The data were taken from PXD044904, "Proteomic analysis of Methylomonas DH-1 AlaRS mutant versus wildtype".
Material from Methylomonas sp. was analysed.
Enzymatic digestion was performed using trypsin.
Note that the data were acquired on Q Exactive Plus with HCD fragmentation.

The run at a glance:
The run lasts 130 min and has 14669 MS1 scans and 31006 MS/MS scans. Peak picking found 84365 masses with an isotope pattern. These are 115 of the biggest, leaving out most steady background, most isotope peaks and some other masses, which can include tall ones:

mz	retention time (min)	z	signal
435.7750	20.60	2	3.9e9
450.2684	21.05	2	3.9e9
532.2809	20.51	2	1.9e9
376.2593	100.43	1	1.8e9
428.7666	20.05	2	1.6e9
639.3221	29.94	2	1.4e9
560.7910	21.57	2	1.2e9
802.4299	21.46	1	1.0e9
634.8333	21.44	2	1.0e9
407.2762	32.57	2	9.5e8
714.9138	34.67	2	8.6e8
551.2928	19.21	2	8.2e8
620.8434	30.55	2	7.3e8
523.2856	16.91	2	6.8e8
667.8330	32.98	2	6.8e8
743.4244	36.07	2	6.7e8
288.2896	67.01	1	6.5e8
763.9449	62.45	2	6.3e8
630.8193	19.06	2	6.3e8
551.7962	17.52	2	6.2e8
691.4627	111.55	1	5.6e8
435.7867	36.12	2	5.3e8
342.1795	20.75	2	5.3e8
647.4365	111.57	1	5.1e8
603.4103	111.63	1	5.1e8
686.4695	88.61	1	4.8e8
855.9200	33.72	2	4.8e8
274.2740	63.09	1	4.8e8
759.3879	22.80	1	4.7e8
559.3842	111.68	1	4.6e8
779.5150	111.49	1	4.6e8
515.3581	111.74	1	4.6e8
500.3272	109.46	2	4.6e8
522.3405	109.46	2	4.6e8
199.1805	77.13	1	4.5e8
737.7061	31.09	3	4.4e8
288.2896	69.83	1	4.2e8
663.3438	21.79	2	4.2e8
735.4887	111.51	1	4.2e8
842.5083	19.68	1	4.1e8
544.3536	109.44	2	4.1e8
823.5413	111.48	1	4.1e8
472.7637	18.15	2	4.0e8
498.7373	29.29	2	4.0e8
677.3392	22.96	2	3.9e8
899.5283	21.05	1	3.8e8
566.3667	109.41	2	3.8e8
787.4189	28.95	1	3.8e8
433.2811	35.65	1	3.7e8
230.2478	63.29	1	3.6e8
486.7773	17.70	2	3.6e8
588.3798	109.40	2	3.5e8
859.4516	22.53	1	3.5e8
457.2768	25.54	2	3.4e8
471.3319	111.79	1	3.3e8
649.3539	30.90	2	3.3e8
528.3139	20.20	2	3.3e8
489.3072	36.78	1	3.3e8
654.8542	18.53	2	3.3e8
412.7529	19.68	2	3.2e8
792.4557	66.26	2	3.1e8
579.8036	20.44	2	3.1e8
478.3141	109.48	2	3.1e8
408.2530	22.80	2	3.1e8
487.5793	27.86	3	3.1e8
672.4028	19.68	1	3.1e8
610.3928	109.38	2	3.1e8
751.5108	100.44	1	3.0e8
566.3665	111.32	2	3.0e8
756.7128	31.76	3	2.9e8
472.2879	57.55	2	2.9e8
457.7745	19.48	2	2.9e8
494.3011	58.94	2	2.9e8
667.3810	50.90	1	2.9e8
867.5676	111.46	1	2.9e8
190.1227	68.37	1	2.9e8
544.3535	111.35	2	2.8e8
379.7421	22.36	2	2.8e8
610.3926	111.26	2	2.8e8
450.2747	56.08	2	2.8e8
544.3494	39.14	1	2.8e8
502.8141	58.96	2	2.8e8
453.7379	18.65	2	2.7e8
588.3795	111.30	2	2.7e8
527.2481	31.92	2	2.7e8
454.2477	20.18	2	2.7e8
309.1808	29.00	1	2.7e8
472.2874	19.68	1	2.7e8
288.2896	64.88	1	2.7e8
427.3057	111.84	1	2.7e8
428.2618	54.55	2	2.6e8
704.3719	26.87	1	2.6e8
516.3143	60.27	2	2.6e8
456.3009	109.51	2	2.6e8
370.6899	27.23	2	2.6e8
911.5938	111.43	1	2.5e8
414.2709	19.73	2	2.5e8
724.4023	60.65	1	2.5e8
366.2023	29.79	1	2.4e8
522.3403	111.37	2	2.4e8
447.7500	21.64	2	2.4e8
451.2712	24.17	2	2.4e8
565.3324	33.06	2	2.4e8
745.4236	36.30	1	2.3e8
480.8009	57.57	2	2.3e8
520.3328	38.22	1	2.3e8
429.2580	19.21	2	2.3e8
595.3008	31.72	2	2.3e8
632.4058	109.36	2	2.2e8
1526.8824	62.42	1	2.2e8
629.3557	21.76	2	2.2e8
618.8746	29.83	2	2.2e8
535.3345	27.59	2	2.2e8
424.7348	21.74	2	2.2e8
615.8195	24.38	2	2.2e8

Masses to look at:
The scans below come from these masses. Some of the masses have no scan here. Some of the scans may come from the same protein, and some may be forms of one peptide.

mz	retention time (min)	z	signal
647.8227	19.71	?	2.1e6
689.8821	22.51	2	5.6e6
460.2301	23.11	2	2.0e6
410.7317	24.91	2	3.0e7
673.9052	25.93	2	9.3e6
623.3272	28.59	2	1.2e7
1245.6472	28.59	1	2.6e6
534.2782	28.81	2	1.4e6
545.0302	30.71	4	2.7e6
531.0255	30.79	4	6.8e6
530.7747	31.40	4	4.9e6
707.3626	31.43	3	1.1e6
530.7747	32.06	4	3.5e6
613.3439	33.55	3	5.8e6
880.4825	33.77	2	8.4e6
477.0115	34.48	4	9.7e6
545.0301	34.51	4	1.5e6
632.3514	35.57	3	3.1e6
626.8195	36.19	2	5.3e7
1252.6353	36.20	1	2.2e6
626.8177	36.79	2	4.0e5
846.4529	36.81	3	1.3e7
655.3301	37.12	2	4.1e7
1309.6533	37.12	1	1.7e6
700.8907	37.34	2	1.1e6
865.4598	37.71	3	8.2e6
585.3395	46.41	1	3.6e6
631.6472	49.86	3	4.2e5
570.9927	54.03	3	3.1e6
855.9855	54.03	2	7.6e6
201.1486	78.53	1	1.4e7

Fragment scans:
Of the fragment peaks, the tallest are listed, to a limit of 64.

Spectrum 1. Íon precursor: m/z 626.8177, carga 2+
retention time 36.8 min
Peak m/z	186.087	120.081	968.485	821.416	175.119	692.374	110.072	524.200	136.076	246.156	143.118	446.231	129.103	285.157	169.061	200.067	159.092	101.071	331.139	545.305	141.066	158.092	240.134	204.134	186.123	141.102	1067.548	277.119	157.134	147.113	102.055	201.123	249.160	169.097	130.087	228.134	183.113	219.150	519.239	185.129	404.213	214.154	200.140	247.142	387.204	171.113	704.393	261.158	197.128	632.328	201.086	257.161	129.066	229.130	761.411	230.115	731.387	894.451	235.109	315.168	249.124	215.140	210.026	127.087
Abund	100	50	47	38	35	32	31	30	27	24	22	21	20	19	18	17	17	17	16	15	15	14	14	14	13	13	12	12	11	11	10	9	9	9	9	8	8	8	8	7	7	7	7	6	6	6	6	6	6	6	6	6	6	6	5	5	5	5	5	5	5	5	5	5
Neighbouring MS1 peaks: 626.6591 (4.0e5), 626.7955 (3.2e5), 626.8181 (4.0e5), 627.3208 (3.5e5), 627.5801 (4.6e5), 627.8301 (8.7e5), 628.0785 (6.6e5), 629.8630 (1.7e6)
Best candidate: ANVFEFVAEAR (confidence 0.99)
Fragment assignments: 102.055 -> Imm-E, 120.081 -> Imm-F, 143.118 -> int(VA-CO), 158.092 -> a(2), 169.061 -> b(2)-NH3, 171.113 -> int(VA), 175.119 -> y(1), 186.087 -> b(2), 201.086 -> int(AE), 219.150 -> int(VF-CO), 229.130 -> y(2)-NH3, 246.156 -> y(2), 247.142 -> int(VF), 249.124 -> int(FE-CO), 257.161 -> a(3), 277.119 -> int(FE), 285.157 -> b(3), 446.231 -> y(4), 545.305 -> y(5), 692.374 -> y(6), 821.416 -> y(7), 968.485 -> y(8), 1067.548 -> y(9)

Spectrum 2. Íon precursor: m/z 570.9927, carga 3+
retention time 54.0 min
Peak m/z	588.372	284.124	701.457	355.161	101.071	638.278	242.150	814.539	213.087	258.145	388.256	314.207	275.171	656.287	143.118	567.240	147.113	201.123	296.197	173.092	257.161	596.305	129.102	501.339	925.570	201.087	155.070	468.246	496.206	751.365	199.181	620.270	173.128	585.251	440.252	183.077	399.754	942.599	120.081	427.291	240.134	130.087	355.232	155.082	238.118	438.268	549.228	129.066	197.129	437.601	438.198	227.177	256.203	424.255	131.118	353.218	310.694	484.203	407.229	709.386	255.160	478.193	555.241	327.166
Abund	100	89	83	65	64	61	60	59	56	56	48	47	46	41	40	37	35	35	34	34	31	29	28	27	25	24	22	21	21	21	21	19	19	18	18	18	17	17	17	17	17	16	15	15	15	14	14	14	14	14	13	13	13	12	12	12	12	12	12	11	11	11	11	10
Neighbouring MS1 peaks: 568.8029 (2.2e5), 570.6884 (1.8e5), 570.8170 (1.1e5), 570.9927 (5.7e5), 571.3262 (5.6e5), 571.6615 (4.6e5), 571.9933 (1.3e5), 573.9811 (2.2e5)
Best candidate: EATPDAALQLLSLLQK (confidence 0.99)
Fragment assignments: 101.071 -> Imm-Q, 129.102 -> y(1)-H2O, 130.087 -> y(1)-NH3, 147.113 -> y(1), 173.092 -> a(2), 173.128 -> int(LS-CO), 183.077 -> b(2)-H2O, 199.181 -> int(LL-CO), 201.087 -> b(2), 201.123 -> int(LS), 213.087 -> int(PD), 227.177 -> int(LL), 242.150 -> int(LQ), 257.161 -> y(2)-H2O, 258.145 -> y(2)-NH3, 275.171 -> y(2), 284.124 -> b(3)-H2O, 296.197 -> int(LLS-H2O), 314.207 -> int(LLS), 355.161 -> int(PDAA), 355.232 -> int(LQL), 388.256 -> y(3), 427.291 -> int(LLSL), 468.246 -> int(PDAAL), 496.206 -> b(5)-H2O, 501.339 -> y(4), 567.240 -> b(6)-H2O, 585.251 -> b(6), 588.372 -> y(5), 596.305 -> int(PDAALQ), 638.278 -> b(7)-H2O, 656.287 -> b(7), 701.457 -> y(6), 751.365 -> b(8)-H2O, 814.539 -> y(7), 925.570 -> y(8)-NH3, 942.599 -> y(8)

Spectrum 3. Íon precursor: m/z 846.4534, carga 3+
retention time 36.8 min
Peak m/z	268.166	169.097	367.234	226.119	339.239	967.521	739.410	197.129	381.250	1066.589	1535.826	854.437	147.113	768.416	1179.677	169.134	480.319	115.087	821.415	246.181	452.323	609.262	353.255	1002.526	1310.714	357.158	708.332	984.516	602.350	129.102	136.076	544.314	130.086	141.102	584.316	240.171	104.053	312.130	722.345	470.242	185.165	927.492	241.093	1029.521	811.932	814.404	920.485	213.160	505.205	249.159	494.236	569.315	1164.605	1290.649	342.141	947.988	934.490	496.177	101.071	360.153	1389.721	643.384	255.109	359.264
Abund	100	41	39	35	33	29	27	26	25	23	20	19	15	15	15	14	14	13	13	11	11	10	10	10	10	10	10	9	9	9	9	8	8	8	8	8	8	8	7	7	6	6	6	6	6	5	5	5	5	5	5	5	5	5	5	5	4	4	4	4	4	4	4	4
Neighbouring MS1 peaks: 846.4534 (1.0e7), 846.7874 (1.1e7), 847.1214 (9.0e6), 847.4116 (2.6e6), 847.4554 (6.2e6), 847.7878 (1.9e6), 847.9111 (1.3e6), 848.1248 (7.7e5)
Best candidate: VPAVIYGGSASPQMLVLDHNEIVK (confidence 0.99)
Fragment assignments: 101.071 -> Imm-Q, 104.053 -> Imm-M, 129.102 -> y(1)-H2O, 130.086 -> y(1)-NH3, 136.076 -> Imm-Y, 141.102 -> int(PA-CO), 147.113 -> y(1), 169.097 -> int(PA), 169.134 -> a(2), 185.165 -> int(VI-CO), 197.129 -> b(2), 213.160 -> int(VI), 226.119 -> int(PQ), 240.171 -> a(3), 246.181 -> y(2), 268.166 -> b(3), 339.239 -> a(4), 357.158 -> int(PQM), 359.264 -> y(3), 367.234 -> b(4), 381.250 -> int(PAVI), 452.323 -> a(5), 470.242 -> int(PQML), 480.319 -> b(5), 494.236 -> int(HNEI), 496.177 -> int(DHNE), 544.314 -> int(PAVIY), 569.315 -> int(PQMLV), 602.350 -> y(5), 643.384 -> b(6), 739.410 -> y(6), 768.416 -> y(13) 2+, 811.932 -> y(14) 2+, 854.437 -> y(7), 947.988 -> y(18) 2+, 967.521 -> y(8), 984.516 -> b(11)-H2O, 1002.526 -> b(11), 1029.521 -> y(19) 2+, 1066.589 -> y(9), 1179.677 -> y(10), 1310.714 -> y(11), 1535.826 -> y(13)

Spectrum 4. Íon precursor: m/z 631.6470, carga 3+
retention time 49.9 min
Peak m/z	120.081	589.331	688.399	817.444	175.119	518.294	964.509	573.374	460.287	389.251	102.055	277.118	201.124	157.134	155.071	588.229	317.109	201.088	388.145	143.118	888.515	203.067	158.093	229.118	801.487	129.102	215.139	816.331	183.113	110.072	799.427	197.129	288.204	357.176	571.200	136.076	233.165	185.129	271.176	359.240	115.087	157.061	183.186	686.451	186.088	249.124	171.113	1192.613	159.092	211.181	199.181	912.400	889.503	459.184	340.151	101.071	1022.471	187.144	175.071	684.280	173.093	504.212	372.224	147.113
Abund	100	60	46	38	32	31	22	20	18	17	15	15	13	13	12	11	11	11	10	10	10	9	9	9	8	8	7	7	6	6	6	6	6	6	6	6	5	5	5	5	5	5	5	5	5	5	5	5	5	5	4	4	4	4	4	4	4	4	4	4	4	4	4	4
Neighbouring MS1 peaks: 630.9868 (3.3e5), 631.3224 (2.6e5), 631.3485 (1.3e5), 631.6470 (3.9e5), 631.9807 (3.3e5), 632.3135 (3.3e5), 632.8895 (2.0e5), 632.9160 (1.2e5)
Best candidate: SDNAAEIDLFEVAETLR (confidence 0.99)
Fragment assignments: 102.055 -> Imm-E, 120.081 -> Imm-F, 143.118 -> int(VA-CO), 158.093 -> y(1)-NH3, 171.113 -> int(VA), 173.093 -> int(AE-CO), 175.071 -> a(2), 175.119 -> y(1), 186.088 -> int(NA), 187.144 -> int(TL-CO), 197.129 -> int(TL-H2O), 201.088 -> int(AE), 201.124 -> int(ID-CO), 203.067 -> b(2), 215.139 -> int(TL), 229.118 -> int(ID), 249.124 -> int(FE-CO), 271.176 -> y(2)-NH3, 277.118 -> int(FE), 288.204 -> y(2), 317.109 -> b(3), 372.224 -> y(3)-NH3, 388.145 -> b(4), 389.251 -> y(3), 459.184 -> b(5), 518.294 -> y(4), 571.200 -> b(6)-NH3, 588.229 -> b(6), 589.331 -> y(5), 684.280 -> b(7)-NH3, 688.399 -> y(6), 799.427 -> y(7)-H2O, 816.331 -> b(8), 817.444 -> y(7), 912.400 -> b(9)-NH3, 964.509 -> y(8), 1192.613 -> y(10)

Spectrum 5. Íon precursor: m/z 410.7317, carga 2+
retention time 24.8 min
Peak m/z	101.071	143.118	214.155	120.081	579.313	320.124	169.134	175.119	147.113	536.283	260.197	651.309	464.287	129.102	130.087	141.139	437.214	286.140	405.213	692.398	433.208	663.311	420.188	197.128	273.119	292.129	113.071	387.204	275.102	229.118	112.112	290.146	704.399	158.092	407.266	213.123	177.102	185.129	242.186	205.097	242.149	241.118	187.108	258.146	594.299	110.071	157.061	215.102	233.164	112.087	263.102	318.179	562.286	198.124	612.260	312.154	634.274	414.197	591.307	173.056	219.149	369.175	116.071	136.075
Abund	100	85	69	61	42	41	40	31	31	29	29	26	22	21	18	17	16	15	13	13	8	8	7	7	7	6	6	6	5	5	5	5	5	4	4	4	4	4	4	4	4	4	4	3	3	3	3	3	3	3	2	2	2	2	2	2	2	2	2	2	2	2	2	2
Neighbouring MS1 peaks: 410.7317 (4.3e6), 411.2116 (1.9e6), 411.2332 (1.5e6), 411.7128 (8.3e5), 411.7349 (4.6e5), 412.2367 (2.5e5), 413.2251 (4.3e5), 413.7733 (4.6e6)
Best candidate: IDGQFIK (confidence 0.45); or anything else (confidence 0.55)
Fragment assignments: 101.071 -> Imm-Q, 120.081 -> Imm-F, 129.102 -> y(1)-H2O, 130.087 -> y(1)-NH3, 147.113 -> y(1), 229.118 -> b(2), 242.186 -> y(2)-H2O, 258.146 -> a(3), 260.197 -> y(2), 286.140 -> b(3), 407.266 -> y(3), 414.197 -> b(4)

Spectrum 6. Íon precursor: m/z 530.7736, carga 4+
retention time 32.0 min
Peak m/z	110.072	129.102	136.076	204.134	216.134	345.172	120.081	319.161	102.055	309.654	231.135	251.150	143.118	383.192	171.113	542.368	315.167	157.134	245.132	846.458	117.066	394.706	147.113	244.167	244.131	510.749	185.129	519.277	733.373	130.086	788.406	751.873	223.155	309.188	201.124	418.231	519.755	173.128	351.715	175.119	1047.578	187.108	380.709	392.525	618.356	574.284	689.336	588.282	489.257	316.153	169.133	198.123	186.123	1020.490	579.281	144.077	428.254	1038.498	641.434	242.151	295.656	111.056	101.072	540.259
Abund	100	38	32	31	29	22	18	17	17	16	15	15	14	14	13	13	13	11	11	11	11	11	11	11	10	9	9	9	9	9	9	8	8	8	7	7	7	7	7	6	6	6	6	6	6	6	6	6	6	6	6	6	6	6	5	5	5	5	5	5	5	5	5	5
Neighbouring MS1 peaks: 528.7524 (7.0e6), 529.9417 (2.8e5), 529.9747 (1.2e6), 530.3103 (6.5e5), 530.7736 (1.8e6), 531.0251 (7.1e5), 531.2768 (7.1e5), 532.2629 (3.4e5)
Best candidate: HLTHEAVYSHVLDVTVDGK (confidence 0.99)
Fragment assignments: 102.055 -> Imm-E, 110.072 -> Imm-H, 129.102 -> y(1)-H2O, 130.086 -> y(1)-NH3, 136.076 -> Imm-Y, 143.118 -> int(AV-CO), 147.113 -> y(1), 171.113 -> int(AV), 173.128 -> int(VT-CO), 186.123 -> y(2)-H2O, 187.108 -> y(2)-NH3, 201.124 -> int(VT), 204.134 -> y(2), 223.155 -> a(2), 245.132 -> b(4) 2+, 251.150 -> b(2), 309.654 -> b(5) 2+, 319.161 -> y(3), 345.172 -> b(6) 2+, 392.525 -> b(10) 3+, 394.706 -> b(7) 2+, 418.231 -> y(4), 489.257 -> b(4), 510.749 -> b(9)-H2O 2+, 519.277 -> y(5), 519.755 -> b(9) 2+, 579.281 -> b(10)-H2O 2+, 588.282 -> b(10) 2+, 689.336 -> b(6), 733.373 -> y(7), 751.873 -> b(13) 2+, 788.406 -> b(7), 846.458 -> y(8), 1020.490 -> b(9)-H2O, 1038.498 -> b(9)

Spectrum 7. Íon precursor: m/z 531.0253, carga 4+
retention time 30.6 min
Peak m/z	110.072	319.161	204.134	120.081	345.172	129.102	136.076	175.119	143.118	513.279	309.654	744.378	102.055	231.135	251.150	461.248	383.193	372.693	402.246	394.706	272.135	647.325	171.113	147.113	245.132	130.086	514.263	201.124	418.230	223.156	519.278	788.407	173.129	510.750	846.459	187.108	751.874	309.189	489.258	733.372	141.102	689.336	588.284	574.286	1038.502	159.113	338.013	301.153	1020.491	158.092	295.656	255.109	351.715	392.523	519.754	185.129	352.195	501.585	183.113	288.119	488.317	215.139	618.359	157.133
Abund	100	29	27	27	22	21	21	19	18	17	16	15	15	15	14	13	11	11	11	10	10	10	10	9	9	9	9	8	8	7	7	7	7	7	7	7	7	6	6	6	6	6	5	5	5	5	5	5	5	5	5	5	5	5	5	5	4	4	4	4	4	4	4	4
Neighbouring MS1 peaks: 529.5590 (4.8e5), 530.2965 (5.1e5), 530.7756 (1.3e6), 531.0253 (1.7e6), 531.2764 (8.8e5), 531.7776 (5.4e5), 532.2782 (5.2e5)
Best candidate: HLTHEAVYSHVLDVTVDGK isolated at M+1 (confidence 0.99)
Fragment assignments: 102.055 -> Imm-E, 110.072 -> Imm-H, 129.102 -> y(1)-H2O, 130.086 -> y(1)-NH3, 136.076 -> Imm-Y, 143.118 -> int(AV-CO), 147.113 -> y(1), 171.113 -> int(AV), 173.129 -> int(VT-CO), 183.113 -> int(VT-H2O), 187.108 -> y(2)-NH3, 201.124 -> int(VT), 204.134 -> y(2), 215.139 -> int(LT), 223.156 -> a(2), 245.132 -> b(4) 2+, 251.150 -> b(2), 301.153 -> y(3)-H2O, 309.654 -> b(5) 2+, 319.161 -> y(3), 345.172 -> b(6) 2+, 352.195 -> b(3), 392.523 -> b(10) 3+, 394.706 -> b(7) 2+, 418.230 -> y(4), 489.258 -> b(4), 501.585 -> b(13) 3+, 510.750 -> b(9)-H2O 2+, 519.278 -> y(5), 519.754 -> b(9) 2+, 588.284 -> b(10) 2+, 689.336 -> b(6), 733.372 -> y(7), 751.874 -> b(13) 2+, 788.407 -> b(7), 846.459 -> y(8), 1020.491 -> b(9)-H2O, 1038.502 -> b(9)

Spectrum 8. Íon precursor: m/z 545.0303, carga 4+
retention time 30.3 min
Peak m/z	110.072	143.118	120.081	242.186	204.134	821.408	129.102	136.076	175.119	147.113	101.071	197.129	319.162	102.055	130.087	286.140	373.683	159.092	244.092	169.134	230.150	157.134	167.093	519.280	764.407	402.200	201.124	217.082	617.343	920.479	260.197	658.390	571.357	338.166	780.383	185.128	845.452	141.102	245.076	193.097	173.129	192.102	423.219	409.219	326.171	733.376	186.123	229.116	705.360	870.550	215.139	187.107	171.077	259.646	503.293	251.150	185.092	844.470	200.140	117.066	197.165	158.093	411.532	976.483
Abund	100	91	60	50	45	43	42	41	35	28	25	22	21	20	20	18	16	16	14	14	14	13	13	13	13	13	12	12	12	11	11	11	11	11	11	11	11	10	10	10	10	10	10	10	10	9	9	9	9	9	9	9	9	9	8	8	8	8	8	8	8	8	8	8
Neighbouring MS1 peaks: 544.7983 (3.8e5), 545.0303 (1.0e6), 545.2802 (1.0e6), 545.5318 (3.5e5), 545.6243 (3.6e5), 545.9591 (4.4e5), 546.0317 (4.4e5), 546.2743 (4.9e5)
Best candidate: [Carbamidomethyl]-HLTHEAVYSHVLDVTVDGK (confidence 0.30); or HLTH[Carbamidomethyl]EAVYSHVLDVTVDGK (confidence 0.15); or H[Carbamidomethyl]LTHEAVYSHVLDVTVDGK (confidence 0.10); or anything else (confidence 0.45)
Fragment assignments, assuming the first: 102.055 -> Imm-E, 110.072 -> Imm-H, 129.102 -> y(1)-H2O, 130.087 -> y(1)-NH3, 136.076 -> Imm-Y, 147.113 -> y(1), 167.093 -> a(1), 186.123 -> y(2)-H2O, 187.107 -> y(2)-NH3, 204.134 -> y(2), 319.162 -> y(3), 338.166 -> b(5) 2+, 373.683 -> b(6) 2+, 409.219 -> b(3), 411.532 -> b(10) 3+, 423.219 -> b(7) 2+, 519.280 -> y(5), 733.376 -> y(7), 780.383 -> b(13) 2+

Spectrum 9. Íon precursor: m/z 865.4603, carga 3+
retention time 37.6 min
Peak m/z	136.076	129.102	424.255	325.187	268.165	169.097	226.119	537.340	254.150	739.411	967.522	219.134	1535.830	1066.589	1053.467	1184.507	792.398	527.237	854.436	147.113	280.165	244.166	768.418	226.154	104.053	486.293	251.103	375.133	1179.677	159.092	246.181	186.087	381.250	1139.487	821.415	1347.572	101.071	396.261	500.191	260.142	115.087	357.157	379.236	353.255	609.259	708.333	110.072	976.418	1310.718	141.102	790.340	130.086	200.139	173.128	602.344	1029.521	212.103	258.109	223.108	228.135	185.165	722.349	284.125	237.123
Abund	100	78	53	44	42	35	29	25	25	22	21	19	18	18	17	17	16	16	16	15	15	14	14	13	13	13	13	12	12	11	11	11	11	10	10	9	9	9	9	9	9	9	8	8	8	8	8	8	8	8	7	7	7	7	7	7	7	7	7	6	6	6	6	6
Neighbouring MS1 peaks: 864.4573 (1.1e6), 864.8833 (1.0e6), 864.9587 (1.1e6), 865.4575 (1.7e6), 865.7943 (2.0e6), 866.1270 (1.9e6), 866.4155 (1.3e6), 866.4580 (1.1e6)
Compared with scan 3, this peptide measures about 57.02 Da heavier. Recurring here: that scan's y(7), y(8), y(9), y(10), y(11), y(13), y(13) 2+ and y(19) 2+. Shifted by that mass: scan 3's b(2) to 254.150, b(3) to 325.187, b(4) to 424.255, b(5) to 537.340.
Best candidate: [Carbamidomethyl]-VPAVIYGGSASPQMLVLDHNEIVK (confidence 0.75); or anything else (confidence 0.25)
Fragment assignments: 101.071 -> Imm-Q, 104.053 -> Imm-M, 110.072 -> Imm-H, 129.102 -> a(1), 130.086 -> y(1)-NH3, 136.076 -> Imm-Y, 141.102 -> int(PA-CO), 147.113 -> y(1), 169.097 -> int(PA), 226.119 -> int(PQ), 226.154 -> a(2), 246.181 -> y(2), 254.150 -> b(2), 268.165 -> int(PAV), 325.187 -> b(3), 357.157 -> int(PQM), 381.250 -> int(PAVI), 396.261 -> a(4), 424.255 -> b(4), 537.340 -> b(5), 739.411 -> y(6), 768.418 -> y(13) 2+, 854.436 -> y(7), 967.522 -> y(8), 1029.521 -> y(19) 2+, 1066.589 -> y(9), 1179.677 -> y(10), 1310.718 -> y(11), 1535.830 -> y(13)

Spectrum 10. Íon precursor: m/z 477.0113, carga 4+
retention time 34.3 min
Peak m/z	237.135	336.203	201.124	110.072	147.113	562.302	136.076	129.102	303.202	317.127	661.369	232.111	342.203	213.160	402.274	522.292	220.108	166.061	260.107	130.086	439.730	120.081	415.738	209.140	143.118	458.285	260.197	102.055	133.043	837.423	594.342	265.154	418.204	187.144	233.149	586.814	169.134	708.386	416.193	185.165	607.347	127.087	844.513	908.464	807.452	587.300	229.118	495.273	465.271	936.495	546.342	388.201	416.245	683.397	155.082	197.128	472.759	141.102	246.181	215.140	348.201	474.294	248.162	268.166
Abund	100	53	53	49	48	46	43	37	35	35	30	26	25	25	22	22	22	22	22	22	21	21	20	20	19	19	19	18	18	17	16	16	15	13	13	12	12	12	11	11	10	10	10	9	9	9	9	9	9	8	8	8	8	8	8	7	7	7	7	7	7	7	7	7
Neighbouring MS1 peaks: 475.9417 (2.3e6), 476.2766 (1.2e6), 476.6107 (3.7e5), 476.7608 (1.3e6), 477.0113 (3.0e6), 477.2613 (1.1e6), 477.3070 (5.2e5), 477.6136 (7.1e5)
Best candidate: VHVPLHFVNEAVC[Carbamidomethyl]VGVK isolated at M+1 (confidence 0.99)
Fragment assignments: 102.055 -> Imm-E, 110.072 -> Imm-H, 120.081 -> Imm-F, 129.102 -> y(1)-H2O, 130.086 -> y(1)-NH3, 133.043 -> Imm-C(cam), 147.113 -> y(1), 169.134 -> int(VP-CO), 197.128 -> int(VP), 209.140 -> a(2), 232.111 -> int(VC[Carbamidomethyl]-CO), 237.135 -> b(2), 246.181 -> y(2), 260.107 -> int(VC[Carbamidomethyl]), 303.202 -> y(3), 317.127 -> int(C[Carbamidomethyl]VG), 336.203 -> b(3), 342.203 -> b(6) 2+, 348.201 -> int(PLH), 402.274 -> y(4), 415.738 -> b(7) 2+, 416.193 -> int(VC[Carbamidomethyl]VG), 465.271 -> b(8) 2+, 495.273 -> int(PLHF), 522.292 -> b(9) 2+, 546.342 -> b(5), 562.302 -> y(5), 586.814 -> b(10) 2+, 594.342 -> int(PLHFV), 661.369 -> y(6), 683.397 -> b(6), 708.386 -> int(PLHFVN)

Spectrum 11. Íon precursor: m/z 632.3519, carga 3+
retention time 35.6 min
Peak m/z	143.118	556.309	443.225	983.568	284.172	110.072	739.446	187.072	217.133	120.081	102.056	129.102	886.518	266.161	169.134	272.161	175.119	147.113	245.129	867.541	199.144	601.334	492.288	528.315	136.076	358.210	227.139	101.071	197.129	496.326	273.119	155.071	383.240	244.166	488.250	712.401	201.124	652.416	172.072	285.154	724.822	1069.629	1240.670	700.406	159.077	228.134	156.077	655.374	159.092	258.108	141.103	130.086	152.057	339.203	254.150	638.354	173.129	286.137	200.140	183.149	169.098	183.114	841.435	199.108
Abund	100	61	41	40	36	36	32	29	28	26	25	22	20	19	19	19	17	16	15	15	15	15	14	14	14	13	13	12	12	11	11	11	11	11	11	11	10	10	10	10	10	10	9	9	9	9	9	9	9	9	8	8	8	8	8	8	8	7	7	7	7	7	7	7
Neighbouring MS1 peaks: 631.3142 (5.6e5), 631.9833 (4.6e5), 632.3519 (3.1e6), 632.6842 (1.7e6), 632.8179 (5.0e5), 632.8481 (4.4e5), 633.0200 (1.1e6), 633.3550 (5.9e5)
Best candidate: [Carbamidomethyl]-LTGNIVGEAPFSGVLVHK (confidence 0.75); or anything else (confidence 0.25)
Fragment assignments: 102.056 -> Imm-E, 110.072 -> Imm-H, 120.081 -> Imm-F, 129.102 -> y(1)-H2O, 130.086 -> y(1)-NH3, 141.103 -> int(AP-CO), 143.118 -> a(1), 147.113 -> y(1), 159.077 -> int(TG), 169.098 -> int(AP), 172.072 -> int(GN), 187.072 -> int(GE), 200.140 -> int(NI-CO), 217.133 -> int(PF-CO), 228.134 -> int(NI), 244.166 -> a(2), 245.129 -> int(PF), 254.150 -> b(2)-H2O, 258.108 -> int(GEA), 266.161 -> y(2)-H2O, 272.161 -> b(2), 273.119 -> int(TGN), 284.172 -> y(2), 285.154 -> int(GNI), 383.240 -> y(3), 443.225 -> b(4), 488.250 -> int(PFSGV), 492.288 -> y(9) 2+, 496.326 -> y(4), 528.315 -> a(5), 556.309 -> b(5), 601.334 -> int(PFSGVL), 638.354 -> b(6)-NH3, 652.416 -> y(6), 655.374 -> b(6), 712.401 -> b(7), 739.446 -> y(7), 841.435 -> b(8), 886.518 -> y(8), 983.568 -> y(9), 1240.670 -> y(12)

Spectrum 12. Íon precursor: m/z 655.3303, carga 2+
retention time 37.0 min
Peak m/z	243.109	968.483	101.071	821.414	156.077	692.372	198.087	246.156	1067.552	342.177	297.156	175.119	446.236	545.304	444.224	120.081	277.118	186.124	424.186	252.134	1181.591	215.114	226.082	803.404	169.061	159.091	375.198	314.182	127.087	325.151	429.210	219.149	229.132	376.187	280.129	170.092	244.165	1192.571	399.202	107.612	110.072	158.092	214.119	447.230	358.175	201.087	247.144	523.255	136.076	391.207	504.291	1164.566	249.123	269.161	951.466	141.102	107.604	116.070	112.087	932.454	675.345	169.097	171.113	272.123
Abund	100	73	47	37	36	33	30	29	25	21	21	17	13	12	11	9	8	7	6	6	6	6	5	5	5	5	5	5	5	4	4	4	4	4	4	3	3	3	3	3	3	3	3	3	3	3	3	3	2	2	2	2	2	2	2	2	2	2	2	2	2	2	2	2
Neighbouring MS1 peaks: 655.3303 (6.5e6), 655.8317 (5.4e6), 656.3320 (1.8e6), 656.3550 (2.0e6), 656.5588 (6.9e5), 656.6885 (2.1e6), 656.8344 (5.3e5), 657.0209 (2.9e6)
Relative to scan 1, this peptide measures about 57.03 Da heavier. The peaks in common include scan 1's y(1), y(2), y(4), y(5), y(6), y(7), y(8) and y(9). Moved by the same mass: that scan's b(2) to 243.109, b(3) to 342.177.
Best candidate: [Carbamidomethyl]-ANVFEFVAEAR (confidence 0.85); or anything else (confidence 0.15)
Fragment assignments: 101.071 -> a(1), 112.087 -> Imm-R-NH3, 120.081 -> Imm-F, 158.092 -> y(1)-NH3, 171.113 -> int(VA), 175.119 -> y(1), 186.124 -> int(NV-CO), 201.087 -> int(AE), 214.119 -> int(NV), 215.114 -> a(2), 219.149 -> int(VF-CO), 226.082 -> b(2)-NH3, 229.132 -> y(2)-NH3, 243.109 -> b(2), 246.156 -> y(2), 247.144 -> int(VF), 249.123 -> int(FE-CO), 272.123 -> int(AEA), 277.118 -> int(FE), 314.182 -> a(3), 325.151 -> b(3)-NH3, 342.177 -> b(3), 358.175 -> y(3)-NH3, 375.198 -> y(3), 376.187 -> int(VFE), 424.186 -> int(FEF), 429.210 -> y(4)-NH3, 446.236 -> y(4), 523.255 -> int(VFEF), 545.304 -> y(5), 675.345 -> y(6)-NH3, 692.372 -> y(6), 803.404 -> y(7)-H2O, 821.414 -> y(7), 968.483 -> y(8), 1067.552 -> y(9), 1164.566 -> y(10)-NH3, 1181.591 -> y(10)

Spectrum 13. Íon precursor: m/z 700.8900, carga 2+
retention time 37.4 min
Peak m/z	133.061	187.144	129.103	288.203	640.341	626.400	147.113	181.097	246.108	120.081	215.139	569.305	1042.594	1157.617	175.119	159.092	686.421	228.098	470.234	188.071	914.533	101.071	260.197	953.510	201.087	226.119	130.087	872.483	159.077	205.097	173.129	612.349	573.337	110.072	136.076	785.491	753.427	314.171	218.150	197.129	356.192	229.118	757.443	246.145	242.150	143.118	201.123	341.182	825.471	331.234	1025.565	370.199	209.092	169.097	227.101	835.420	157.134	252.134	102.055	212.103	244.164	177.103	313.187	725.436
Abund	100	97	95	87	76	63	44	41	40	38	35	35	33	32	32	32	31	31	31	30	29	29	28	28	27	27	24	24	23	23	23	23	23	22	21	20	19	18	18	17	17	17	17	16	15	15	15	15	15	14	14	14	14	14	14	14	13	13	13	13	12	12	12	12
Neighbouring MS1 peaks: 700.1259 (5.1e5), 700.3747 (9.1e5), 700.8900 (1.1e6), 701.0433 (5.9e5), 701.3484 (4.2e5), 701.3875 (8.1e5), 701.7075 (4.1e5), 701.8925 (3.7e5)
Best candidate: TGSLQEVINQLAK (confidence 0.99)
Fragment assignments: 101.071 -> Imm-Q, 102.055 -> Imm-E, 129.103 -> y(1)-H2O, 130.087 -> y(1)-NH3, 147.113 -> y(1), 159.077 -> b(2), 201.123 -> y(2)-NH3, 218.150 -> y(2), 228.098 -> b(3)-H2O, 246.108 -> b(3), 313.187 -> int(QLA), 331.234 -> y(3), 341.182 -> b(4)-H2O, 356.192 -> int(INQ), 573.337 -> y(5), 686.421 -> y(6), 785.491 -> y(7), 914.533 -> y(8), 1025.565 -> y(9)-NH3, 1042.594 -> y(9)

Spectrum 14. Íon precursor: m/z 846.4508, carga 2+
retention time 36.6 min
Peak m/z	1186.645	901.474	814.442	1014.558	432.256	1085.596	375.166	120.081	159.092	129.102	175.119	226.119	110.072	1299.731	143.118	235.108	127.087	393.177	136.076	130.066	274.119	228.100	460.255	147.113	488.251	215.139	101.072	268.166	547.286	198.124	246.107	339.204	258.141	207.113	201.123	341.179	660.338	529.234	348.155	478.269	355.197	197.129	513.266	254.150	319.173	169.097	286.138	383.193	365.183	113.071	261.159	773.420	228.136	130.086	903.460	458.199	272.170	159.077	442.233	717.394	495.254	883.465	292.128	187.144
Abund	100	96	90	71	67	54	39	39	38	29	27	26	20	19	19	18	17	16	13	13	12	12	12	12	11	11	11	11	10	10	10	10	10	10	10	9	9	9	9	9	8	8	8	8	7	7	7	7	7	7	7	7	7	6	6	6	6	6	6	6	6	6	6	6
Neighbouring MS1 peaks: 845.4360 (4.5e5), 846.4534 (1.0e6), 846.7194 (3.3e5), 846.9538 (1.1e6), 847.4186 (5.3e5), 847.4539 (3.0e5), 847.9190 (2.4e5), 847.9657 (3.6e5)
Best candidate: FSGTITALSPAVDLGSR (confidence 0.99)
Fragment assignments: 120.081 -> Imm-F, 159.077 -> int(GT), 169.097 -> int(PA), 175.119 -> y(1), 187.144 -> int(TI-CO), 197.129 -> int(TI-H2O), 201.123 -> int(LS), 207.113 -> a(2), 215.139 -> int(TI), 228.100 -> int(SGT-H2O), 235.108 -> b(2), 246.107 -> int(SGT), 268.166 -> int(PAV), 274.119 -> b(3)-H2O, 286.138 -> int(AVD), 292.128 -> b(3), 319.173 -> y(3), 355.197 -> int(SPAV), 365.183 -> a(4), 375.166 -> b(4)-H2O, 383.193 -> int(PAVD), 393.177 -> b(4), 432.256 -> y(4), 442.233 -> y(9)-H2O 2+, 488.251 -> b(5)-H2O, 547.286 -> y(5), 660.338 -> b(7)-H2O, 717.394 -> y(7), 773.420 -> b(8)-H2O, 814.442 -> y(8), 883.465 -> y(9)-H2O, 901.474 -> y(9), 1014.558 -> y(10), 1085.596 -> y(11), 1186.645 -> y(12), 1299.731 -> y(13)

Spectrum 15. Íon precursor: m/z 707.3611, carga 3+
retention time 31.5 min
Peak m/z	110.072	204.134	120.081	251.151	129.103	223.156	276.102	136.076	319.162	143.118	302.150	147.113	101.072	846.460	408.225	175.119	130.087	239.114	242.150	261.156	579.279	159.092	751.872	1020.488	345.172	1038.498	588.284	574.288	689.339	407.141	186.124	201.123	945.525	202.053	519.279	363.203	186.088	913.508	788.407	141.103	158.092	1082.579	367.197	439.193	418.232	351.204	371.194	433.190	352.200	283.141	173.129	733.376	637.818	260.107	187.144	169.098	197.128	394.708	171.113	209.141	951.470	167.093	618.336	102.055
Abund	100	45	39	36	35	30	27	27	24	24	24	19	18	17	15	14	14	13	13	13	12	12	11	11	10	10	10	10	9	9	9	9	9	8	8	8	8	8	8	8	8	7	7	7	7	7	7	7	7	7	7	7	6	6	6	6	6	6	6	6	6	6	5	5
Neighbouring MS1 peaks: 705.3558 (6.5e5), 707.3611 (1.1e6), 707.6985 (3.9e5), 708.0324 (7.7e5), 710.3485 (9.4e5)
Same neutral mass as scan 6, at another charge and at about the same time. Recurring here: scan 6's b(13) 2+, y(1), y(2), y(3), y(4), y(5), y(7) and y(8).
Best candidate: HLTHEAVYSHVLDVTVDGK (confidence 0.99)
Fragment assignments: 102.055 -> Imm-E, 110.072 -> Imm-H, 129.103 -> y(1)-H2O, 130.087 -> y(1)-NH3, 136.076 -> Imm-Y, 143.118 -> int(AV-CO), 147.113 -> y(1), 171.113 -> int(AV), 173.129 -> int(VT-CO), 186.124 -> y(2)-H2O, 201.123 -> int(VT), 204.134 -> y(2), 223.156 -> a(2), 239.114 -> int(TH), 251.151 -> b(2), 319.162 -> y(3), 345.172 -> b(6) 2+, 352.200 -> b(3), 394.708 -> b(7) 2+, 418.232 -> y(4), 439.193 -> int(THEA), 519.279 -> y(5), 579.279 -> b(10)-H2O 2+, 588.284 -> b(10) 2+, 618.336 -> y(6), 637.818 -> b(11) 2+, 689.339 -> b(6), 733.376 -> y(7), 751.872 -> b(13) 2+, 788.407 -> b(7), 846.460 -> y(8), 945.525 -> y(9), 951.470 -> b(8), 1020.488 -> b(9)-H2O, 1038.498 -> b(9), 1082.579 -> y(10)

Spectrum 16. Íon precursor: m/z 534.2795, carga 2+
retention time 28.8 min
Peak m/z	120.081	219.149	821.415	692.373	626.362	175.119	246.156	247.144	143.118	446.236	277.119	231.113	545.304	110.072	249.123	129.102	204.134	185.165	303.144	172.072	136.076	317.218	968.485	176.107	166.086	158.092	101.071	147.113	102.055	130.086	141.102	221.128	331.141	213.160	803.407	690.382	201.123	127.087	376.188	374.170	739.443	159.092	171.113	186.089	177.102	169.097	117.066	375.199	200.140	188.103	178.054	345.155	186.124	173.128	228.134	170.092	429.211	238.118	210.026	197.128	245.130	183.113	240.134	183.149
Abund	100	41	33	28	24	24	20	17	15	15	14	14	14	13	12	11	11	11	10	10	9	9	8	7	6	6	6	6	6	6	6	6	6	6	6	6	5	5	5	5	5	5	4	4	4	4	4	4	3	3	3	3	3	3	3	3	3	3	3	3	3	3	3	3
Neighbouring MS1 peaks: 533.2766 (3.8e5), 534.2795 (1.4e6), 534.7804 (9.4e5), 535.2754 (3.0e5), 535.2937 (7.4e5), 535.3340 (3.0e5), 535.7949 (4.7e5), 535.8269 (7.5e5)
Compared with scan 1, this peptide measures about 185.08 Da lighter. The peaks in common include that scan's y(1), y(2), y(4), y(5), y(6), y(7) and y(8).
Best candidate: VFEFVAEAR (confidence 0.99)
Fragment assignments: 102.055 -> Imm-E, 120.081 -> Imm-F, 143.118 -> int(VA-CO), 158.092 -> y(1)-NH3, 171.113 -> int(VA), 175.119 -> y(1), 219.149 -> a(2), 246.156 -> y(2), 247.144 -> b(2), 249.123 -> int(FE-CO), 277.119 -> int(FE), 375.199 -> y(3), 376.188 -> b(3), 429.211 -> y(4)-NH3, 446.236 -> y(4), 545.304 -> y(5), 692.373 -> y(6), 803.407 -> y(7)-H2O, 821.415 -> y(7), 968.485 -> y(8)

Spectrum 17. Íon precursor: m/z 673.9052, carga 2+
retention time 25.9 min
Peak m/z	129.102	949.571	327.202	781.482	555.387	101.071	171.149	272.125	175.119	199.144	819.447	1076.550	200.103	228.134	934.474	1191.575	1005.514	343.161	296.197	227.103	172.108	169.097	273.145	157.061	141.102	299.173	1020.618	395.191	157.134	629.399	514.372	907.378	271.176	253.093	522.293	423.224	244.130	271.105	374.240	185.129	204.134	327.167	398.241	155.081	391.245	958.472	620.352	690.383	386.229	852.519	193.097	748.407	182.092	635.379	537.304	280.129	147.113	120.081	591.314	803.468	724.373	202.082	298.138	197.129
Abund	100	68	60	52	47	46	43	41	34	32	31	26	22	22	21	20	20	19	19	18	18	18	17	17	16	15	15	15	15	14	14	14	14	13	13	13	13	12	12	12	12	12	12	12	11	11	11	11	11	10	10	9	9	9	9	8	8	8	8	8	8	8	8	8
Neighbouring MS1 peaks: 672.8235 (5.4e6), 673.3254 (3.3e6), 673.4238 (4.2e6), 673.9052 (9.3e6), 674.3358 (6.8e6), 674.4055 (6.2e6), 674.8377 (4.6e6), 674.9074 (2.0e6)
Best candidate: VVQAPAPEPVVLK (confidence 0.99)
Fragment assignments: 101.071 -> Imm-Q, 129.102 -> y(1)-H2O, 147.113 -> y(1), 171.149 -> a(2), 199.144 -> b(2), 280.129 -> int(APE-H2O), 296.197 -> int(PVV), 298.138 -> int(APE), 299.173 -> int(VQA), 327.202 -> b(3), 391.245 -> y(7) 2+, 395.191 -> int(PAPE), 398.241 -> b(4), 423.224 -> int(PEPV), 522.293 -> int(PEPVV), 555.387 -> y(5), 591.314 -> int(PAPEPV), 635.379 -> int(PEPVVL), 781.482 -> y(7), 852.519 -> y(8), 949.571 -> y(9), 1020.618 -> y(10)

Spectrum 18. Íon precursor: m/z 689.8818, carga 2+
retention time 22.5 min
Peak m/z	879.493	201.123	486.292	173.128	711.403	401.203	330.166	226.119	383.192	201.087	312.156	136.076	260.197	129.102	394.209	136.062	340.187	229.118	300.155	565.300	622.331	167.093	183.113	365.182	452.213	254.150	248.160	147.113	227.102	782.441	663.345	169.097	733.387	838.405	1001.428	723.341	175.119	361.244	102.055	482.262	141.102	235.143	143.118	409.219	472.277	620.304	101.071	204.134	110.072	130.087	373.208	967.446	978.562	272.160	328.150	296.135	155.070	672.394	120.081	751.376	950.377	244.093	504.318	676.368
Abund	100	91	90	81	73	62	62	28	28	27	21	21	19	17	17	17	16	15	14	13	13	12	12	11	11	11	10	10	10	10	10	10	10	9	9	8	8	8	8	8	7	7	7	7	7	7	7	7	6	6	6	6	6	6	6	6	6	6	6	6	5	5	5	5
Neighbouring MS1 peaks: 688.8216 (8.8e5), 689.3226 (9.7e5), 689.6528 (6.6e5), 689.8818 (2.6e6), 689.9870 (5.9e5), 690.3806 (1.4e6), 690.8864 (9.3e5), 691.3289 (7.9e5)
Best candidate: TVEAVPAPQPEIK (confidence 0.99)
Fragment assignments: 101.071 -> Imm-Q, 102.055 -> Imm-E, 129.102 -> y(1)-H2O, 130.087 -> y(1)-NH3, 141.102 -> int(PA-CO), 147.113 -> y(1), 169.097 -> int(PA), 173.128 -> a(2), 183.113 -> b(2)-H2O, 201.087 -> int(EA), 201.123 -> b(2), 226.119 -> int(PQ), 227.102 -> int(PE), 229.118 -> int(VE), 260.197 -> y(2), 300.155 -> int(VEA), 312.156 -> b(3)-H2O, 330.166 -> b(3), 340.187 -> int(PEI), 373.208 -> a(4), 383.192 -> b(4)-H2O, 394.209 -> int(PAPQ), 401.203 -> b(4), 452.213 -> int(PQPE), 482.262 -> b(5)-H2O, 486.292 -> y(4), 565.300 -> int(PQPEI), 620.304 -> int(PAPQPE), 711.403 -> y(6), 782.441 -> y(7), 879.493 -> y(8), 978.562 -> y(9)

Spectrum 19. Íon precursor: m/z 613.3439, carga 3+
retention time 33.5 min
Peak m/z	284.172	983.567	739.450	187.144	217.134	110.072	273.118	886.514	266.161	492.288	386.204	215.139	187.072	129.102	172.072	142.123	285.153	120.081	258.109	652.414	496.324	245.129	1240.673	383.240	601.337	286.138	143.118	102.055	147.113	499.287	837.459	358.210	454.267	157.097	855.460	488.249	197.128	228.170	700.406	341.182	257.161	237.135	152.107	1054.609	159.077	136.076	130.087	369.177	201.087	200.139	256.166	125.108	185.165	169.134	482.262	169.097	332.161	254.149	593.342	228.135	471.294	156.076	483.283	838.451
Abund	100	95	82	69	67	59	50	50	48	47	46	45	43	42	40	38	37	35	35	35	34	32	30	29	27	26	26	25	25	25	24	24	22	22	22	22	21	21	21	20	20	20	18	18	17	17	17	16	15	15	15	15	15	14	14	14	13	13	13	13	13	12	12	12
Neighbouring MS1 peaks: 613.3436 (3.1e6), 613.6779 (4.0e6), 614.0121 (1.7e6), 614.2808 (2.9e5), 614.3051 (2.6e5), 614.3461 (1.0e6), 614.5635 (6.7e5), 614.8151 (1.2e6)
Best candidate: LTGNIVGEAPFSGVLVHK (confidence 0.99)
Fragment assignments: 102.055 -> Imm-E, 110.072 -> Imm-H, 120.081 -> Imm-F, 129.102 -> y(1)-H2O, 130.087 -> y(1)-NH3, 147.113 -> y(1), 157.097 -> int(VG), 159.077 -> int(TG), 169.097 -> int(AP), 172.072 -> int(GN), 187.072 -> int(GE), 187.144 -> a(2), 197.128 -> b(2)-H2O, 200.139 -> int(NI-CO), 201.087 -> int(EA), 215.139 -> b(2), 217.134 -> int(PF-CO), 228.135 -> int(NI), 237.135 -> int(VH), 245.129 -> int(PF), 254.149 -> b(3)-H2O, 258.109 -> int(GEA), 266.161 -> y(2)-H2O, 273.118 -> int(TGN), 284.172 -> y(2), 286.138 -> int(VGE), 332.161 -> int(PFS), 358.210 -> a(4), 369.177 -> b(4)-NH3, 383.240 -> y(3), 386.204 -> b(4), 471.294 -> a(5), 482.262 -> b(5)-NH3, 483.283 -> y(9)-H2O 2+, 488.249 -> int(PFSGV), 492.288 -> y(9) 2+, 496.324 -> y(4), 499.287 -> b(5), 601.337 -> int(PFSGVL), 652.414 -> y(6), 739.450 -> y(7), 855.460 -> b(9), 886.514 -> y(8), 983.567 -> y(9), 1054.609 -> y(10), 1240.673 -> y(12)

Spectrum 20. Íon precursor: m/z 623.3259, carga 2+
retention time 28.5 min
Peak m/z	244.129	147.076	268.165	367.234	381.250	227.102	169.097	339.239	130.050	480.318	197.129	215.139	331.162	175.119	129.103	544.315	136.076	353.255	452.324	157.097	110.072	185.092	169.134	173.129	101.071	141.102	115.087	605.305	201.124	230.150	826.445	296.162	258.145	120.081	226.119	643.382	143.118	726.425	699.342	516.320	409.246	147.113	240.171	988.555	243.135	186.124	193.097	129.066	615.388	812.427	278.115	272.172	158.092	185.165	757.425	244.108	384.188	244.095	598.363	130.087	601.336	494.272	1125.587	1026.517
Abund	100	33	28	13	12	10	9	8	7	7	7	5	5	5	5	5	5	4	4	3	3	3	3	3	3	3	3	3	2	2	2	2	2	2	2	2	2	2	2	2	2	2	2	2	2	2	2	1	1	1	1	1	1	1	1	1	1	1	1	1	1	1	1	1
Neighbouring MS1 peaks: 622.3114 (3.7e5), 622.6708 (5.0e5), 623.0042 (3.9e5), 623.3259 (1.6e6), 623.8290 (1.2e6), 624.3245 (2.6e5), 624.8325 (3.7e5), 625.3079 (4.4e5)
Compared with scan 3, the neutral mass is about 1291.70 Da lighter. The peaks in common include that scan's b(2), b(3), b(4), b(5) and b(6). Shifted by that mass: scan 3's y(13) to 244.129 (y(2) here).
Best candidate: VPAVIYGGSASPQ (confidence 0.99)
Fragment assignments: 101.071 -> Imm-Q, 129.066 -> y(1)-H2O, 130.050 -> y(1)-NH3, 136.076 -> Imm-Y, 141.102 -> int(PA-CO), 147.076 -> y(1), 157.097 -> int(SP-CO), 169.097 -> int(PA), 169.134 -> a(2), 185.092 -> int(SP), 197.129 -> b(2), 226.119 -> y(2)-H2O, 227.102 -> y(2)-NH3, 240.171 -> a(3), 244.129 -> y(2), 268.165 -> b(3), 278.115 -> int(YGG), 331.162 -> y(3), 339.239 -> a(4), 367.234 -> b(4), 381.250 -> int(PAVI), 384.188 -> y(4)-H2O, 452.324 -> a(5), 480.318 -> b(5), 544.315 -> int(PAVIY), 601.336 -> int(PAVIYG), 615.388 -> a(6), 643.382 -> b(6), 757.425 -> b(8), 826.445 -> b(9)-H2O

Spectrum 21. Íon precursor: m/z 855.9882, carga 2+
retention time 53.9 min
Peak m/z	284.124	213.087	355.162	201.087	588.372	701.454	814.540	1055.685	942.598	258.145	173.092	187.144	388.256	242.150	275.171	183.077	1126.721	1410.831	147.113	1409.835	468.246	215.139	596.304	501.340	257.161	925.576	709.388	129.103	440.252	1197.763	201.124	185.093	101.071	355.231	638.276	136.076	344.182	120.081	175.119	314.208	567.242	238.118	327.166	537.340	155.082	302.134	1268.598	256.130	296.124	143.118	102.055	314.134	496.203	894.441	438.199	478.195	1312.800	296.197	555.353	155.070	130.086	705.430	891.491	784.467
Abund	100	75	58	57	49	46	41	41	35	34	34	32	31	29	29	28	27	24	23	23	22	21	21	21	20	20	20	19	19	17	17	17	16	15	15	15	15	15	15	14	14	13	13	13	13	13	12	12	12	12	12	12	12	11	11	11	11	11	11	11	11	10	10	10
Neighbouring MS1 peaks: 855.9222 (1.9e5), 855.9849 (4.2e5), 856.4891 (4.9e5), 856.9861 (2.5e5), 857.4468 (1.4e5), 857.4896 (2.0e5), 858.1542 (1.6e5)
The same neutral mass as scan 2, in a different charge state and at about the same time. Recurring here: scan 2's y(1), y(2), y(3), y(4), y(5), y(6), y(7) and y(8).
Best candidate: EATPDAALQLLSLLQK (confidence 0.99)
Fragment assignments: 101.071 -> Imm-Q, 102.055 -> a(1), 129.103 -> y(1)-H2O, 130.086 -> y(1)-NH3, 147.113 -> y(1), 173.092 -> a(2), 183.077 -> b(2)-H2O, 185.093 -> int(PD-CO), 201.087 -> b(2), 201.124 -> int(LS), 213.087 -> int(PD), 242.150 -> int(LQ), 257.161 -> y(2)-H2O, 258.145 -> y(2)-NH3, 275.171 -> y(2), 284.124 -> b(3)-H2O, 296.124 -> int(TPD-H2O), 296.197 -> int(LLS-H2O), 302.134 -> b(3), 314.134 -> int(TPD), 314.208 -> int(LLS), 355.162 -> int(PDAA), 388.256 -> y(3), 468.246 -> int(PDAAL), 496.203 -> b(5)-H2O, 501.340 -> y(4), 555.353 -> y(10)-NH3 2+, 567.242 -> b(6)-H2O, 588.372 -> y(5), 596.304 -> int(PDAALQ), 638.276 -> b(7)-H2O, 701.454 -> y(6), 814.540 -> y(7), 925.576 -> y(8)-NH3, 942.598 -> y(8), 1055.685 -> y(9), 1126.721 -> y(10), 1197.763 -> y(11), 1409.835 -> y(13), 1410.831 -> y(13) M+1

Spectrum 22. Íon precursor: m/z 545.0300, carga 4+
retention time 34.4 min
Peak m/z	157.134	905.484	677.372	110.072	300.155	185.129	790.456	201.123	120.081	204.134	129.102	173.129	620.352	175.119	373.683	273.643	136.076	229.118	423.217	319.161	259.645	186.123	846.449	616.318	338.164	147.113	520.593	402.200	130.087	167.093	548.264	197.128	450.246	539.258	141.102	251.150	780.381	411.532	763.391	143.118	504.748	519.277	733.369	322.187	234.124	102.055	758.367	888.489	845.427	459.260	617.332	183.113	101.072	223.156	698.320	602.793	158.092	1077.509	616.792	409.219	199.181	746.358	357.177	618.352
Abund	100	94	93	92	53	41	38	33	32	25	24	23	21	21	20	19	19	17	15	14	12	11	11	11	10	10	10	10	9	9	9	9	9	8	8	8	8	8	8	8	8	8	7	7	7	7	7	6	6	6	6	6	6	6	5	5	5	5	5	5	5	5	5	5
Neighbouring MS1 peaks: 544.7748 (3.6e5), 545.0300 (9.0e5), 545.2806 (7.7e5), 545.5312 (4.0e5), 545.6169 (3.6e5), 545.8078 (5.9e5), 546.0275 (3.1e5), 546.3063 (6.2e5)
Best candidate: HLTH[Carbamidomethyl]EAVYSHVLDVTVDGK (confidence 0.30); or H[Carbamidomethyl]LTHEAVYSHVLDVTVDGK (confidence 0.15); or [Carbamidomethyl]-HLTHEAVYSHVLDVTVDGK (confidence 0.10); or anything else (confidence 0.45)
Fragment assignments, assuming the first: 102.055 -> Imm-E, 110.072 -> Imm-H, 129.102 -> y(1)-H2O, 130.087 -> y(1)-NH3, 136.076 -> Imm-Y, 147.113 -> y(1), 186.123 -> y(2)-H2O, 204.134 -> y(2), 223.156 -> a(2), 251.150 -> b(2), 273.643 -> b(4) 2+, 300.155 -> int(EAV), 319.161 -> y(3), 338.164 -> b(5) 2+, 373.683 -> b(6) 2+, 409.219 -> int(LTH[Carbamidomethyl]), 411.532 -> b(10) 3+, 423.217 -> b(7) 2+, 504.748 -> b(8) 2+, 519.277 -> y(5), 520.593 -> b(13) 3+, 539.258 -> b(9)-H2O 2+, 548.264 -> b(9) 2+, 616.792 -> b(10) 2+, 618.352 -> y(6), 733.369 -> y(7), 746.358 -> b(6), 780.381 -> b(13) 2+, 845.427 -> b(7), 846.449 -> y(8), 1077.509 -> b(9)-H2O

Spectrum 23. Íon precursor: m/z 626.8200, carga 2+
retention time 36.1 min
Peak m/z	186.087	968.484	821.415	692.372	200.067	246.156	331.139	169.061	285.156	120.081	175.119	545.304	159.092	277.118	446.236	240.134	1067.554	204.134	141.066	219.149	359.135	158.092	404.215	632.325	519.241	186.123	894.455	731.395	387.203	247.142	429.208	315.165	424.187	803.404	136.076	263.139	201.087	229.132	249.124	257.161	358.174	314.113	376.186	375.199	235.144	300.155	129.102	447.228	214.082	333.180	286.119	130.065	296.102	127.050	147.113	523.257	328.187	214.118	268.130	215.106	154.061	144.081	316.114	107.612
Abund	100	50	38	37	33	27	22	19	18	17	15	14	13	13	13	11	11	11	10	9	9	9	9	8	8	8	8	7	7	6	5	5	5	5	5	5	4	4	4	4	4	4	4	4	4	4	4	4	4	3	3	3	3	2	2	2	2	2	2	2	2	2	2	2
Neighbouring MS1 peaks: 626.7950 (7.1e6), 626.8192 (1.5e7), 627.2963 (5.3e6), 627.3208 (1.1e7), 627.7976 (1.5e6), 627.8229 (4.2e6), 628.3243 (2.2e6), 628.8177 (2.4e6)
The same precursor as scan 1. The peaks in common include that scan's y(1), y(2), y(4), y(5), y(6), y(7), y(8) and y(9).
Best candidate: ANVFEFVAEAR (confidence 0.99)
Fragment assignments: 120.081 -> Imm-F, 158.092 -> a(2), 169.061 -> b(2)-NH3, 175.119 -> y(1), 186.087 -> b(2), 186.123 -> int(NV-CO), 201.087 -> int(AE), 214.118 -> int(NV), 219.149 -> int(VF-CO), 229.132 -> y(2)-NH3, 246.156 -> y(2), 247.142 -> int(VF), 249.124 -> int(FE-CO), 257.161 -> a(3), 268.130 -> b(3)-NH3, 277.118 -> int(FE), 285.156 -> b(3), 300.155 -> int(VAE), 358.174 -> y(3)-NH3, 375.199 -> y(3), 376.186 -> int(VFE), 424.187 -> int(FEF), 429.208 -> y(4)-NH3, 446.236 -> y(4), 523.257 -> int(VFEF), 545.304 -> y(5), 692.372 -> y(6), 803.404 -> y(7)-H2O, 821.415 -> y(7), 968.484 -> y(8), 1067.554 -> y(9)

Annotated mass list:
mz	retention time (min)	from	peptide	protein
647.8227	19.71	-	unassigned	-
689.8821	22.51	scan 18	TVEAVPAPQPEIK	Uncharacterized protein (A0A291II65)
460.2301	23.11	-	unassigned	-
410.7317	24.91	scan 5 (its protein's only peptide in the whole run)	IDGQFIK (only a guess)	Diguanylate cyclase (A0AA91I6G8), if the peptide is right (rests on one peptide)
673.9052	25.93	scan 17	VVQAPAPEPVVLK	Uncharacterized protein (A0A291II65)
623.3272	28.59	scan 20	VPAVIYGGSASPQ	rplY
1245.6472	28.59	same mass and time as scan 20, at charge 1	VPAVIYGGSASPQ	rplY
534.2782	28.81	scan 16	VFEFVAEAR	rplY
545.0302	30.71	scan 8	[Carbamidomethyl]-HLTHEAVYSHVLDVTVDGK (only a guess)	rplY, if the peptide is right
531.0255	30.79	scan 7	HLTHEAVYSHVLDVTVDGK isolated at M+1	rplY
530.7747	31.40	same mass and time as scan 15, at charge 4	HLTHEAVYSHVLDVTVDGK	rplY
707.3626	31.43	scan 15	HLTHEAVYSHVLDVTVDGK	rplY
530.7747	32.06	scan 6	HLTHEAVYSHVLDVTVDGK	rplY
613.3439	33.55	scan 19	LTGNIVGEAPFSGVLVHK	Uncharacterized protein (A0A291II65)
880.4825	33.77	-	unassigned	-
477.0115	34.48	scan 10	VHVPLHFVNEAVC[Carbamidomethyl]VGVK isolated at M+1	rplY
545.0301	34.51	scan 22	HLTH[Carbamidomethyl]EAVYSHVLDVTVDGK (only a guess)	rplY, if the peptide is right
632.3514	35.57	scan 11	[Carbamidomethyl]-LTGNIVGEAPFSGVLVHK (uncertain)	Uncharacterized protein (A0A291II65), if the peptide is right
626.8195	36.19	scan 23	ANVFEFVAEAR	rplY
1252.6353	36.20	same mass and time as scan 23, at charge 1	ANVFEFVAEAR	rplY
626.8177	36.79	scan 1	ANVFEFVAEAR	rplY
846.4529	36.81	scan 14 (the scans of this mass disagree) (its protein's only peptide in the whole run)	FSGTITALSPAVDLGSR	Efflux transporter periplasmic adaptor subunit (A0A291IJJ3) (rests on one peptide)
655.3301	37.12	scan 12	[Carbamidomethyl]-ANVFEFVAEAR	rplY
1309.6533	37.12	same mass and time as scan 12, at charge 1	[Carbamidomethyl]-ANVFEFVAEAR	rplY
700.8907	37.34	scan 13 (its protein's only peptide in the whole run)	TGSLQEVINQLAK	Phospholipid transport system substrate-binding protein (A0ABY2CH75) (rests on one peptide)
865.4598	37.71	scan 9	[Carbamidomethyl]-VPAVIYGGSASPQMLVLDHNEIVK (uncertain)	rplY, if the peptide is right
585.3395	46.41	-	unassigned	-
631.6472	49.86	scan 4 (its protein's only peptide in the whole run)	SDNAAEIDLFEVAETLR	speA (rests on one peptide)
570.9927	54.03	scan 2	EATPDAALQLLSLLQK	Uncharacterized protein (A0A291II65)
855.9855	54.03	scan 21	EATPDAALQLLSLLQK	Uncharacterized protein (A0A291II65)
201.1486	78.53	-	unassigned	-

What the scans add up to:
- Scans 1, 3, 6, 7, 10, 12, 15, 16, 20 and 23: 6 peptides of Large ribosomal subunit protein bL25 (rplY, A0A291INI7, Methylomonas koyamae). These scans cover residues 2-12, 29-71 and 105-121 of its 198 residues. Scans 8, 9 and 22 may belong here too.
- Scans 2, 17, 18, 19 and 21: 4 peptides of Uncharacterized protein (A1356_18000, A0A291II65, Methylomonas koyamae). These scans cover residues 53-65, 76-104 and 170-187 of its 215 residues. Scan 11 may belong here too.